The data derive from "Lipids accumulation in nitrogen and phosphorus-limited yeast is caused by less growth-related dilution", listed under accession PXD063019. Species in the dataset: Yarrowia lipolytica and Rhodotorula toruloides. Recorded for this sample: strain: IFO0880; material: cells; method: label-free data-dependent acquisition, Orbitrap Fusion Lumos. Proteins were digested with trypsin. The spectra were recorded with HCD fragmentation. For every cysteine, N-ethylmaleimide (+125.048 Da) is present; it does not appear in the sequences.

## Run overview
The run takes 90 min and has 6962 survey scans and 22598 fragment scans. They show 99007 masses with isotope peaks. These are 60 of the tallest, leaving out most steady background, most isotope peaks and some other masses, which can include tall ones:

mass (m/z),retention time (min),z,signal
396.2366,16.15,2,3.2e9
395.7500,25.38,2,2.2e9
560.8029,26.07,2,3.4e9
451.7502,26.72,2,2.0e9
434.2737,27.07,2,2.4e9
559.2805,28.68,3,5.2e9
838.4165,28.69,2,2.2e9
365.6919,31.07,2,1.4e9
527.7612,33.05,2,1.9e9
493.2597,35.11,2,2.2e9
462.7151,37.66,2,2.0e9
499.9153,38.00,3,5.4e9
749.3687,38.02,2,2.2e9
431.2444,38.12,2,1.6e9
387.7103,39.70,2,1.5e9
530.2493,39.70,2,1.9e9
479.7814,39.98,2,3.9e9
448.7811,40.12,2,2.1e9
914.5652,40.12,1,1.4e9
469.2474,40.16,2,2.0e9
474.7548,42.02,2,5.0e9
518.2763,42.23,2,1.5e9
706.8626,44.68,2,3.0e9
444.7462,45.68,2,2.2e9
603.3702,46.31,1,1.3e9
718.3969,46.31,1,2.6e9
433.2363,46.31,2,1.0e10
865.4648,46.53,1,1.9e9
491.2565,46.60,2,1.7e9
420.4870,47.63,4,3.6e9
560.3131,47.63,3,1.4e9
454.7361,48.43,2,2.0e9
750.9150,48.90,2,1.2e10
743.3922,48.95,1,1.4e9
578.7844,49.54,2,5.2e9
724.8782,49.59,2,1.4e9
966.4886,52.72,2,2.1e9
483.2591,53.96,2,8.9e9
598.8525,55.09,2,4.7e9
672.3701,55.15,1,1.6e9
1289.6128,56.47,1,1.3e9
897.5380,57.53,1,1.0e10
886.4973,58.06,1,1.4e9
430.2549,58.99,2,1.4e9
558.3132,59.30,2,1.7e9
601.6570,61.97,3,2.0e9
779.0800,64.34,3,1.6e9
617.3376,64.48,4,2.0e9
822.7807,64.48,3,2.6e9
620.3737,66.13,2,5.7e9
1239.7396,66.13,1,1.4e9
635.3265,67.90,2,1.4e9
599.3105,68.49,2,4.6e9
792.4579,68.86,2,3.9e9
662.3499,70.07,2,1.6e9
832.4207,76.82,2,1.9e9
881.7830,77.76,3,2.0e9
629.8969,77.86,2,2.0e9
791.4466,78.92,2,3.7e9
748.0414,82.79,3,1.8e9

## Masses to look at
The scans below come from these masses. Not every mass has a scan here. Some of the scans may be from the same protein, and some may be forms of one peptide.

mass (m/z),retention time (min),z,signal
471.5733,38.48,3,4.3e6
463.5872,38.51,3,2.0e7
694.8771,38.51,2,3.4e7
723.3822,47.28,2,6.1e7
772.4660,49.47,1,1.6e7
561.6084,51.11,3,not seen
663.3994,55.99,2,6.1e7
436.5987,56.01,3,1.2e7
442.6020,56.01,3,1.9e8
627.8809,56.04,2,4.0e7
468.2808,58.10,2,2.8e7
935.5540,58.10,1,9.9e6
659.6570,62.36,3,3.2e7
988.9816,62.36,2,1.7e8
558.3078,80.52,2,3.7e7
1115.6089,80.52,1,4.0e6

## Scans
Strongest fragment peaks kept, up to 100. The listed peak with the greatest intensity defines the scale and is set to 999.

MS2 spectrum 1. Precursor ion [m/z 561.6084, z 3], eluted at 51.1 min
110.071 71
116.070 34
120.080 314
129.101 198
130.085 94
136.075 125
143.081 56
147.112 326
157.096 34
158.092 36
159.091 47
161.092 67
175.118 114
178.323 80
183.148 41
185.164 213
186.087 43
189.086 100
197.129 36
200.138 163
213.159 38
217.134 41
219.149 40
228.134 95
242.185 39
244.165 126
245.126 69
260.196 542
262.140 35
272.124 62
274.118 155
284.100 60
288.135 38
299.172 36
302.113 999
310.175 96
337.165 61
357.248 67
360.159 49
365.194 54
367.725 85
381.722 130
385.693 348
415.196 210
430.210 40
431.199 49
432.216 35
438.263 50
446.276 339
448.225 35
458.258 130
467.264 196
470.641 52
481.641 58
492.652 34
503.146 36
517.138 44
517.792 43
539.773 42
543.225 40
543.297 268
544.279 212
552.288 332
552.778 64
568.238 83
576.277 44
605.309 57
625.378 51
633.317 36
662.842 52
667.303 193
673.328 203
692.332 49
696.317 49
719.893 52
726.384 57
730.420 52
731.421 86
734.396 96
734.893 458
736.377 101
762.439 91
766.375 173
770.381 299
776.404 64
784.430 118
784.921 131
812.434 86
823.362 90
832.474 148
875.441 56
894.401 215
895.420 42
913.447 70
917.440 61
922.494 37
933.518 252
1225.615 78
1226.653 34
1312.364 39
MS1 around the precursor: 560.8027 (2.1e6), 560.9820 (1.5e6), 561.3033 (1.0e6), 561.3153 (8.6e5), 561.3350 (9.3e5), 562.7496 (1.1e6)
Peak identities: y1 = 175.118; y4²⁺ = 245.126; y5 = 576.277; y6 = 673.328; y6²⁺ = 337.165; y7 = 770.381; y7²⁺ = 385.693; y8 = 917.440; b5 = 568.238; b6 = 667.303; b7 = 766.375; b8 = 913.447; y1-NH3 = 158.092; b8-H2O = 895.420; b8-H2O²⁺ = 448.225; Imm-H = 110.071; Imm-F = 120.080
ID: DHSVEVVFPPSEQGR, 99%

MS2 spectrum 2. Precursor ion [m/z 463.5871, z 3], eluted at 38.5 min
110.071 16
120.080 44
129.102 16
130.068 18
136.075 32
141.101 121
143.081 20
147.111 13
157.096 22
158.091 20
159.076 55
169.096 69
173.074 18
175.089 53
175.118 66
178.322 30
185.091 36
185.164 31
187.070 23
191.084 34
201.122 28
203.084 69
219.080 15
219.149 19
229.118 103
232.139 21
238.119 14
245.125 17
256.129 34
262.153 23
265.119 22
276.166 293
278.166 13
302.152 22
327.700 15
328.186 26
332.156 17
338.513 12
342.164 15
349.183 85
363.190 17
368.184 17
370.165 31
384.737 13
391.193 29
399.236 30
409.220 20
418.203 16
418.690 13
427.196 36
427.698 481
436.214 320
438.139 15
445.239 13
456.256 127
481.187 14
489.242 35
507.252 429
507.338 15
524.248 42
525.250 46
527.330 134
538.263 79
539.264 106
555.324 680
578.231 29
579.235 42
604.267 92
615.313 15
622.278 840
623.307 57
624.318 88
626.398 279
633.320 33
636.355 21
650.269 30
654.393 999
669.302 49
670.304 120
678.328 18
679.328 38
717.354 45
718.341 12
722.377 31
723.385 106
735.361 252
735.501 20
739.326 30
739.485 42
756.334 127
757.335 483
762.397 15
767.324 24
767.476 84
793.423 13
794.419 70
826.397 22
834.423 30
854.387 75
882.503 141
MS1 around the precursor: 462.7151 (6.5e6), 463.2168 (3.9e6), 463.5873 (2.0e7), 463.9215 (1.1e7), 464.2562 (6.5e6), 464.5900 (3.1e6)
Peak identities: y1 = 175.118; y2 = 262.153; y3 = 349.183; y4 = 436.214; y5 = 507.252; y6 = 622.278; y7 = 735.361; y7²⁺ = 368.184; y8 = 834.423; b3 = 399.236; b4 = 456.256; b5 = 555.324; b5²⁺ = 278.166; b6 = 654.393; b6²⁺ = 327.700; b7 = 767.476; b8 = 882.503; y1-NH3 = 158.091; y2-NH3 = 245.125; y3-NH3 = 332.156; y4-H2O = 418.203; y5-H2O = 489.242; y6-H2O = 604.267; y7-H2O = 717.354; y7-NH3 = 718.341; a5 = 527.330; a6 = 626.398; a7 = 739.485; int GV-CO = 129.102; int GV = 157.096; int AS = 159.076; int EG = 187.070; int ID-CO = 201.122; int ID = 229.118; int VID = 328.186
ID: RIEGVVIDASSSR, 99%
Probable co-eluting peptide: APSMFDTR [z=2] - b2 = 169.096; b3 = 256.129; y2 = 276.166; y3 = 391.193; y4 = 538.263; y5 = 669.302; y6 = 756.334

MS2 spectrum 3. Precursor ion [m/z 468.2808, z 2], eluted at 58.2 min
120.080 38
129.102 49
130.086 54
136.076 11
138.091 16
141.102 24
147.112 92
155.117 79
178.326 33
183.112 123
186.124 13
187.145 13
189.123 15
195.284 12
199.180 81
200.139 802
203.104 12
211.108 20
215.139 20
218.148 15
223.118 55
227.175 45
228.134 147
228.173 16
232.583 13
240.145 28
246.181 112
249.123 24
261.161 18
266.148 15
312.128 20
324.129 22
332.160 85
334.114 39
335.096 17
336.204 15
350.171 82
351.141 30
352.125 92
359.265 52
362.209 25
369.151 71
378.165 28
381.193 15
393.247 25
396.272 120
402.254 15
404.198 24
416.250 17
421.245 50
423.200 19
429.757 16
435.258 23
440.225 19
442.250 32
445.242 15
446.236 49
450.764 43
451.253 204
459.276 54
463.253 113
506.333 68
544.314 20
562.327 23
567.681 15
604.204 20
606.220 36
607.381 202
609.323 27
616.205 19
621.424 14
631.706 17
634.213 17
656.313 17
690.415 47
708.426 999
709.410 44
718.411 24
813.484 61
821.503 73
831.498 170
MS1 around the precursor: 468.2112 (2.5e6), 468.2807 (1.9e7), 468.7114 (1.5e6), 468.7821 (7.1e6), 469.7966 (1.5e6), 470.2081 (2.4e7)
Peak identities: y1 = 147.112; y2 = 246.181; y3 = 359.265; y4 = 506.333; y5 = 607.381; y6 = 708.426; b2 = 228.134; y1-H2O = 129.102; y1-NH3 = 130.086; y6-H2O = 690.415; y7-H2O²⁺ = 402.254; b2-NH3 = 211.108; a2 = 200.139; precursor-H2O²⁺ = 459.276; int LT-CO = 187.145; int TT = 203.104; int LT = 215.139; int TF = 249.123; int FI = 261.161; int TTF-H2O = 332.160; int TTF = 350.171; int TFI = 362.209; int LTTF = 463.253; Imm-F = 120.080
ID: NLTTFIVK, 99%

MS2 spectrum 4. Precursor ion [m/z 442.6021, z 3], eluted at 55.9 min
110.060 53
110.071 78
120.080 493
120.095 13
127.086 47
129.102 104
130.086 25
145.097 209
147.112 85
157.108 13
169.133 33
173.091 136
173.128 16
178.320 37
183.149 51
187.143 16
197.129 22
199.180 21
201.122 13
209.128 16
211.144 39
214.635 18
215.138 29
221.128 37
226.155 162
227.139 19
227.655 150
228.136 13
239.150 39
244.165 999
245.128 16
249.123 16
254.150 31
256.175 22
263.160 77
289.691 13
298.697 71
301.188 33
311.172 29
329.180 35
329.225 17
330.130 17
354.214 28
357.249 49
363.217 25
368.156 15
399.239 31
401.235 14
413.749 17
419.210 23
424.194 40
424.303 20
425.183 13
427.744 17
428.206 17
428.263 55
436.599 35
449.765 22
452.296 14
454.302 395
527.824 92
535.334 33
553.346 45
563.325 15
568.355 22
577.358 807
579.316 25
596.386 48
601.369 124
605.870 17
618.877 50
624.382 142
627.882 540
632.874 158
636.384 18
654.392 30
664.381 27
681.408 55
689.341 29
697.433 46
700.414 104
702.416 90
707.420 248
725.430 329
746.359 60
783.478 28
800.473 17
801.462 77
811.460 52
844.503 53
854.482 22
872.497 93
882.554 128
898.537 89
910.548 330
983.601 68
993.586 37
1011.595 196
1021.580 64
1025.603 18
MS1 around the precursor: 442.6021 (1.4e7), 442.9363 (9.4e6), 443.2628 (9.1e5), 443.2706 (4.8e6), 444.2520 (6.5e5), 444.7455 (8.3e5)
Peak identities: y1 = 147.112; y2 = 244.165; y3 = 357.249; y4 = 454.302; y4²⁺ = 227.655; y5 = 601.369; y5²⁺ = 301.188; y6 = 702.416; y8 = 898.537; y9²⁺ = 527.824; y10²⁺ = 577.358; y11²⁺ = 627.882; b2 = 173.091; b4 = 428.263; b4²⁺ = 214.635; b5²⁺ = 263.160; b6 = 624.382; b7 = 725.430; b7²⁺ = 363.217; b8 = 872.497; y1-H2O = 129.102; y1-NH3 = 130.086; y2-H2O = 226.155; y2-NH3 = 227.139; y7-H2O = 783.478; y10-H2O²⁺ = 568.355; y11-H2O²⁺ = 618.877; b3-H2O = 254.150; b7-H2O = 707.420; b7-H2O²⁺ = 354.214; b8-H2O = 854.482; b8-H2O²⁺ = 427.744; a2 = 145.097; a6 = 596.386; a7 = 697.433; a8 = 844.503; precursor-H2O³⁺ = 436.599; int PV-CO = 169.133; int TV-CO = 173.128; int PL-CO = 183.149; int PV = 197.129; int TV = 201.122; int PL = 211.144; int TF-CO = 221.128; int FP = 245.128; int TF = 249.123; int VR = 256.175; int VRPV = 452.296; Imm-F = 120.080
ID: ATVRPVTFPLPK, 99%

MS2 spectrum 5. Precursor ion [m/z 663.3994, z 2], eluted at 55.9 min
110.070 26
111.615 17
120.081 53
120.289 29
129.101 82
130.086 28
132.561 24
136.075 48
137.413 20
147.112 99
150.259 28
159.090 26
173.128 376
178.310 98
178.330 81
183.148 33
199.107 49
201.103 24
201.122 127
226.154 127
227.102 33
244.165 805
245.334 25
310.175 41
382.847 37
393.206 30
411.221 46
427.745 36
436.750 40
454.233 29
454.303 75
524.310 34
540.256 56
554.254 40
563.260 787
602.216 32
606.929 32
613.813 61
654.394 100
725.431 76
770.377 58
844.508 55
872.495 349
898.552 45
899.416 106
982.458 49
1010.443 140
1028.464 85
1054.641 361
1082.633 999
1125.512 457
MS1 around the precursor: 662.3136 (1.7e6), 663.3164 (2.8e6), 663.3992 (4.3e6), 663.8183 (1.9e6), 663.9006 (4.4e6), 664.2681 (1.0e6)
Same neutral mass as scan 4, at another charge and at about the same time. Recurring here: that scan's b7, b8, y1, y2, y4 and y8.
Peak identities: y1 = 147.112; y2 = 244.165; y4 = 454.303; y8 = 898.552; y9 = 1054.641; b7 = 725.431; b8 = 872.495; b8²⁺ = 436.750; b10 = 1082.633; y1-H2O = 129.101; y1-NH3 = 130.086; y2-H2O = 226.154; b8-H2O²⁺ = 427.745; precursor-H2O²⁺ = 654.394; int TV-CO = 173.128; int TV = 201.122; Imm-F = 120.081
ID: ATVRPVTFPLPK, 99%

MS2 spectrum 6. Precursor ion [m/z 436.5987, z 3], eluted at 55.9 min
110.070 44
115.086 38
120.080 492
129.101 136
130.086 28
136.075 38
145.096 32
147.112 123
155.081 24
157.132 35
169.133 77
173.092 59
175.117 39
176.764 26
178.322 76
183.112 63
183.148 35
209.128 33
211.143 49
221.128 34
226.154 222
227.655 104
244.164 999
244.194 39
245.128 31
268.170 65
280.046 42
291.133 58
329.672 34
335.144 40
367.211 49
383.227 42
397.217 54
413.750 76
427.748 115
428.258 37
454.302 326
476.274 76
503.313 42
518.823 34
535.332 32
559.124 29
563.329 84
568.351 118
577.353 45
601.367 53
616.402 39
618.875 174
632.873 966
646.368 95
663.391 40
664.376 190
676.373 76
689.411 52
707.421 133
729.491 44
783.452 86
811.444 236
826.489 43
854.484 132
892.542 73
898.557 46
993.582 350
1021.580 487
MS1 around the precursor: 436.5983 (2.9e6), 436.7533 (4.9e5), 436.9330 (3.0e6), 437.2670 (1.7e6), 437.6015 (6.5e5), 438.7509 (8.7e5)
Against scan 5, the neutral mass is about 18.01 Da lighter. The peaks in common include scan 5's y1, y2 and y4. Moved by the same mass, divided by the ion's charge: that scan's b7 to 707.421, b8 to 854.484, b8²⁺ to 427.748.
Peak identities: y1 = 147.112; y2 = 244.164; y4 = 454.302; y4²⁺ = 227.655; y5 = 601.367; y9²⁺ = 518.823; y10²⁺ = 568.351; y11²⁺ = 618.875; b2 = 173.092; b4 = 428.258; b7 = 707.421; b8 = 854.484; b8²⁺ = 427.748; b9²⁺ = 476.274; y1-H2O = 129.101; y1-NH3 = 130.086; y2-H2O = 226.154; b2-H2O = 155.081; b7-H2O = 689.411; a2 = 145.096; a8 = 826.489; int VT(-18.01) = 183.112; int PL-CO = 183.148; int PL = 211.143; int FP = 245.128; Imm-F = 120.080
ID: ATVRPVT(-18.01)FPLPK, 85%; none of these, 15%

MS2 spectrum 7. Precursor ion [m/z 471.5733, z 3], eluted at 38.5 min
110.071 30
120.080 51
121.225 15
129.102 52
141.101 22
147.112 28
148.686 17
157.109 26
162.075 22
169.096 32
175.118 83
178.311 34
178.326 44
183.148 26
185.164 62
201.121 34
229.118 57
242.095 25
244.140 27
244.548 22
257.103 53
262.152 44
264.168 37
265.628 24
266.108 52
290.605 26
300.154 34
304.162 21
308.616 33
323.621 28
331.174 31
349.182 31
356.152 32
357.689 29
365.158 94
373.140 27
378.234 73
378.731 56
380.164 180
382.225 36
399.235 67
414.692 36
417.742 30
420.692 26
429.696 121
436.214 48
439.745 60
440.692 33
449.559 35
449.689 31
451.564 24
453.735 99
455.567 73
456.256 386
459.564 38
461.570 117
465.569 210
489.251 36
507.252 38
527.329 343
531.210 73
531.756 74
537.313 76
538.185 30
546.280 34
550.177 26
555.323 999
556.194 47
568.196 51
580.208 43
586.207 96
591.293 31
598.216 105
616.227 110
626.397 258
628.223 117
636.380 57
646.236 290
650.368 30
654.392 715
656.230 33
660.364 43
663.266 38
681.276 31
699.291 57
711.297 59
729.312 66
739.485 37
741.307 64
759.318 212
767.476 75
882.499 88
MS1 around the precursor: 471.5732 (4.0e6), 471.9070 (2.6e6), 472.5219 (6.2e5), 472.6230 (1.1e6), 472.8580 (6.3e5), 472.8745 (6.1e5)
Against scan 2, this peptide measures about 23.96 Da heavier. Recurring here: scan 2's b5, b6, b7, y1, y2, y3, y4 and y5. Moved by the same mass, divided by the ion's charge: scan 2's y6 to 646.236, y7 to 759.318, y7²⁺ to 380.164.
Peak identities: y1 = 175.118; y2 = 262.152; y3 = 349.182; y4 = 436.214; y5 = 507.252; y6 = 646.236; y6²⁺ = 323.621; y7 = 759.318; y7²⁺ = 380.164; y8²⁺ = 429.696; b3 = 399.235; b4 = 456.256; b5 = 555.323; b6 = 654.392; b7 = 767.476; b8²⁺ = 453.735; b9²⁺ = 489.251; y1-H2O = 157.109; y2-H2O = 244.140; y3-H2O = 331.174; y6-H2O = 628.223; y7-H2O = 741.307; y8-H2O²⁺ = 420.692; b5-H2O = 537.313; b6-H2O = 636.380; a5 = 527.329; a6 = 626.397; a7 = 739.485; precursor-H2O³⁺ = 465.569; int IEG = 300.154
ID: RIEGVVIDASSSR and an aluminium ion in place of three protons (+23.958 Da), position not fixed by the fragments, 90%

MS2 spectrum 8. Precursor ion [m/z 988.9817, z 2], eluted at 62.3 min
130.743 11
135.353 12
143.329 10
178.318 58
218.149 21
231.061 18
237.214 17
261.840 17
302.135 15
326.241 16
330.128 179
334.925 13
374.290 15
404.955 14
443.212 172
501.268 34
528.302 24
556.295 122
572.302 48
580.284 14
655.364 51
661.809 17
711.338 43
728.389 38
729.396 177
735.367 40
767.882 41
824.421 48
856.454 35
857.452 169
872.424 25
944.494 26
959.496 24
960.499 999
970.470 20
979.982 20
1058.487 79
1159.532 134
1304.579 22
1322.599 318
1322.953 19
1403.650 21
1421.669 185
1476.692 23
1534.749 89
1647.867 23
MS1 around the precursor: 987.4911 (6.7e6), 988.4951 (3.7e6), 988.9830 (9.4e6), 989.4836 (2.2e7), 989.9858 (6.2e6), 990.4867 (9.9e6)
Peak identities: y2 = 218.149; y5 = 501.268; y6 = 572.302; y7 = 735.367; y8 = 872.424; y10 = 1058.487; y11 = 1159.532; y12 = 1322.599; y12²⁺ = 661.809; y13 = 1421.669; y13²⁺ = 711.338; y14 = 1534.749; y14²⁺ = 767.882; y15²⁺ = 824.421; b2 = 231.061; b3 = 330.128; b4 = 443.212; b5 = 556.295; b6 = 655.364; b13 = 1476.692; y12-H2O = 1304.579; y13-H2O = 1403.650; a3 = 302.135; a5 = 528.302; precursor-H2O²⁺ = 979.982; int VLL = 326.241
ID: DDVLLVYTGEHYAGPEAK, 99%

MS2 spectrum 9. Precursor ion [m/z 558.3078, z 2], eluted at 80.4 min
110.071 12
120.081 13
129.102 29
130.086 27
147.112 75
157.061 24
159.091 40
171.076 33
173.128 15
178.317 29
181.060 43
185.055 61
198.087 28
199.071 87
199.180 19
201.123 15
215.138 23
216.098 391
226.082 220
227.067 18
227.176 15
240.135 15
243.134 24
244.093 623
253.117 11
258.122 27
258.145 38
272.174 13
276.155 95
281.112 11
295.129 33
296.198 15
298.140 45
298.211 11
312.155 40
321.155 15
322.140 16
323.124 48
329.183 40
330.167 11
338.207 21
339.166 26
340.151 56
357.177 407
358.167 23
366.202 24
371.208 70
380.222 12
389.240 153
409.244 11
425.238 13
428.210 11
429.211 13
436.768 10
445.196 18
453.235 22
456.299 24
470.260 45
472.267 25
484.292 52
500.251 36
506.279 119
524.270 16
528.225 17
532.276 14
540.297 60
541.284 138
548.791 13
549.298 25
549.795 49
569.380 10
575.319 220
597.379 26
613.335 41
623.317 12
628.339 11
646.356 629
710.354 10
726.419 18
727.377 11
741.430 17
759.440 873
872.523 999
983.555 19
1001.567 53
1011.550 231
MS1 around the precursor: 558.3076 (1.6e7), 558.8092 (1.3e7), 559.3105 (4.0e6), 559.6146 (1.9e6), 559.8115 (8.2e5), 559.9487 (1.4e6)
Peak identities: y1 = 147.112; y2 = 276.155; y3 = 389.240; y4 = 575.319; y5 = 646.356; y6 = 759.440; y6²⁺ = 380.222; y7 = 872.523; y7²⁺ = 436.768; y8 = 1001.567; b2 = 244.093; b3 = 357.177; b4 = 470.260; b6 = 727.377; y1-H2O = 129.102; y1-NH3 = 130.086; y2-H2O = 258.145; y5-H2O = 628.339; y6-H2O = 741.430; y8-H2O = 983.555; b2-H2O = 226.082; b2-NH3 = 227.067; b3-H2O = 339.166; b3-NH3 = 340.151; b4-NH3 = 453.235; b5-NH3 = 524.270; b6-NH3 = 710.354; a2 = 216.098; a3 = 329.183; precursor-H2O²⁺ = 549.298; precursor-NH3²⁺ = 549.795; int LL-CO = 199.180; int EL-CO = 215.138; int LL = 227.176; int EL = 243.134; int AW = 258.122; int LLA = 298.211; int LAW = 371.208; int WLE = 429.211; int LLAW = 484.292; int AWLE = 500.251; Imm-W = 159.091
ID: NELLAWLEK, 99%

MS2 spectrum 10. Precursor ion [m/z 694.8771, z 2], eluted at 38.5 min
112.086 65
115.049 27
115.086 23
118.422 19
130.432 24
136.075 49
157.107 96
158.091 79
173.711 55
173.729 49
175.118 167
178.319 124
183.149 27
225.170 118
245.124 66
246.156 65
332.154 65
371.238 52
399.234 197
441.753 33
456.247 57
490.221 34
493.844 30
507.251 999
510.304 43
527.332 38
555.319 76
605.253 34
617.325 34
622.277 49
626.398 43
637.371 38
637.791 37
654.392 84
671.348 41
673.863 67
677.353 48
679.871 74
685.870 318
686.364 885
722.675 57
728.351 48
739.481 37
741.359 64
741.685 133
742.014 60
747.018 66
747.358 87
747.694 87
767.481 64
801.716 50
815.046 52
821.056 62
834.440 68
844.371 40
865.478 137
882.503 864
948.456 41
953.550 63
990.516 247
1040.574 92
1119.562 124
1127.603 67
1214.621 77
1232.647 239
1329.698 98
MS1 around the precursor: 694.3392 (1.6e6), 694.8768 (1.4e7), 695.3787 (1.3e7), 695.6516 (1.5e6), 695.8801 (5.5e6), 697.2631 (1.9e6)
Same neutral mass as scan 2, in a different charge state and at about the same time. Recurring here: that scan's b5, b6, b7, b8, y1, y5, y6 and y8.
Peak identities: y1 = 175.118; y5 = 507.251; y6 = 622.277; y8 = 834.440; y10 = 990.516; y11 = 1119.562; y12 = 1232.647; b3 = 399.234; b5 = 555.319; b6 = 654.392; b7 = 767.481; b8 = 882.503; b8²⁺ = 441.753; b9 = 953.550; b10 = 1040.574; b11 = 1127.603; b12 = 1214.621; y1-H2O = 157.107; y1-NH3 = 158.091; y2-NH3 = 245.124; y3-NH3 = 332.154; y5-NH3 = 490.221; y6-NH3 = 605.253; b6-NH3 = 637.371; b8-NH3 = 865.478; a3 = 371.238; a5 = 527.332; a6 = 626.398; a7 = 739.481; precursor-H2O²⁺ = 685.870; precursor-NH3²⁺ = 686.364; Imm-R-NH3 = 112.086
ID: RIEGVVIDASSSR, 99%

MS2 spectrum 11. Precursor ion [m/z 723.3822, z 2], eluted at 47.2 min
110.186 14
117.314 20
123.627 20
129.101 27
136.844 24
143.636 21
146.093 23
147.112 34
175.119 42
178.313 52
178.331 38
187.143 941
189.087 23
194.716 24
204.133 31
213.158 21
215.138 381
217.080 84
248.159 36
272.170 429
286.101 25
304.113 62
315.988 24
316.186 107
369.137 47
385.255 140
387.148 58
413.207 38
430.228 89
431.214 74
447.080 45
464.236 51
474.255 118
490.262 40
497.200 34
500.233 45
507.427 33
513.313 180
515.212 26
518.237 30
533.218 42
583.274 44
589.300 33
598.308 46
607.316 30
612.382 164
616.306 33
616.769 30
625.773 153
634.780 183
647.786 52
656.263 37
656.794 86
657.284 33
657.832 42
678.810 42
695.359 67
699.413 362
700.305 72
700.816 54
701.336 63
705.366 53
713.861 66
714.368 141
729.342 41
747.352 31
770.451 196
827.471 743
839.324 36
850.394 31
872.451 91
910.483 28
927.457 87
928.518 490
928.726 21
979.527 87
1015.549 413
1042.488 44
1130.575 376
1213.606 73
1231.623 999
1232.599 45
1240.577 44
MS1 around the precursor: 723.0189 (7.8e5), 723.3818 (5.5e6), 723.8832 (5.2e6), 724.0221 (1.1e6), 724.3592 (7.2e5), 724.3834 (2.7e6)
Peak identities: y1 = 175.119; y2 = 272.170; y3 = 385.255; y4 = 513.313; y5 = 612.382; y6 = 699.413; y7 = 770.451; y8 = 827.471; y9 = 928.518; y10 = 1015.549; y11 = 1130.575; y12 = 1231.623; b2 = 215.138; b3 = 316.186; b4 = 431.214; b8 = 747.352; y12-H2O = 1213.606; y12-H2O²⁺ = 607.316; b4-H2O = 413.207; b5-H2O = 500.233; b8-H2O = 729.342; a2 = 187.143; int ST = 189.087; int TD = 217.080; int TDS-H2O = 286.101; int TDS = 304.113
ID: TITDSTGASVQIPR, 99%

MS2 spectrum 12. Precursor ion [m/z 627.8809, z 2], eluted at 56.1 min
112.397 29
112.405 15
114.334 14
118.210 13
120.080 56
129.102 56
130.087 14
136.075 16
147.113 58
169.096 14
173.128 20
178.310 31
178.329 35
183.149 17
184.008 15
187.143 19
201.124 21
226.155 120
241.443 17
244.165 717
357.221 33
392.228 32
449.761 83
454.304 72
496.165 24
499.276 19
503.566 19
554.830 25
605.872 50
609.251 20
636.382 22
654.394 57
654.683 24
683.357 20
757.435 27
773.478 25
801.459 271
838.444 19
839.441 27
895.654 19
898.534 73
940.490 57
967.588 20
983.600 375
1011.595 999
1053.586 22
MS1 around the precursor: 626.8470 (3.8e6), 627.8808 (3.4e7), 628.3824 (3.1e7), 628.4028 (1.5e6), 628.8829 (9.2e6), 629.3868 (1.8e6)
Against scan 5, this peptide measures about 71.04 Da lighter. Recurring here: that scan's y1, y2, y4 and y8. Moved by the same mass: that scan's b7 to 654.394 (b6 here), b8 to 801.459 (b7 here), b10 to 1011.595 (b9 here).
Peak identities: y1 = 147.113; y2 = 244.165; y4 = 454.304; y8 = 898.534; b2 = 201.124; b3 = 357.221; b6 = 654.394; b7 = 801.459; b8²⁺ = 449.761; b9 = 1011.595; b10²⁺ = 554.830; y1-H2O = 129.102; y1-NH3 = 130.087; y2-H2O = 226.155; b6-H2O = 636.382; b7-H2O²⁺ = 392.228; a2 = 173.128; a9 = 983.600; Imm-F = 120.080
ID: TVRPVTFPLPK, 99%

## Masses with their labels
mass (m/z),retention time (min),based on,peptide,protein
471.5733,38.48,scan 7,"RIEGVVIDASSSR plus an aluminium ion in place of three protons (+23.958 Da), site not determined",K Homology domain-containing protein (A0A2T0ADL2)
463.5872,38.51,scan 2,RIEGVVIDASSSR,K Homology domain-containing protein (A0A2T0ADL2)
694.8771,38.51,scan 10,RIEGVVIDASSSR,K Homology domain-containing protein (A0A2T0ADL2)
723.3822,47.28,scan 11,TITDSTGASVQIPR,K Homology domain-containing protein (A0A2T0ADL2)
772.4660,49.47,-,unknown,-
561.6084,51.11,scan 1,DHSVEVVFPPSEQGR,K Homology domain-containing protein (A0A2T0ADL2)
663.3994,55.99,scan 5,ATVRPVTFPLPK,K Homology domain-containing protein (A0A2T0ADL2)
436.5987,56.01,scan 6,ATVRPVT(-18.01)FPLPK,K Homology domain-containing protein (A0A2T0ADL2)
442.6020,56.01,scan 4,ATVRPVTFPLPK,K Homology domain-containing protein (A0A2T0ADL2)
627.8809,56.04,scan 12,TVRPVTFPLPK,K Homology domain-containing protein (A0A2T0ADL2)
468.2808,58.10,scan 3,NLTTFIVK,K Homology domain-containing protein (A0A2T0ADL2)
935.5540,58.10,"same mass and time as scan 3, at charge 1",NLTTFIVK,K Homology domain-containing protein (A0A2T0ADL2)
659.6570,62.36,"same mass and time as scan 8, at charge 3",DDVLLVYTGEHYAGPEAK,K Homology domain-containing protein (A0A2T0ADL2)
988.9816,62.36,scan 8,DDVLLVYTGEHYAGPEAK,K Homology domain-containing protein (A0A2T0ADL2)
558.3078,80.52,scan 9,NELLAWLEK,K Homology domain-containing protein (A0A2T0ADL2)
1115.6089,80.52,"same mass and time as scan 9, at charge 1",NELLAWLEK,K Homology domain-containing protein (A0A2T0ADL2)

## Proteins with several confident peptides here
- Scans 1, 2, 3, 4, 5, 6, 7, 8, 9, 10, 11 and 12: 8 peptides of K Homology domain-containing protein (AAT19DRAFT_13109, A0A2T0ADL2). These scans cover residues 188-208, 223-231, 257-270, 415-426 and 607-639 of its 1363 residues.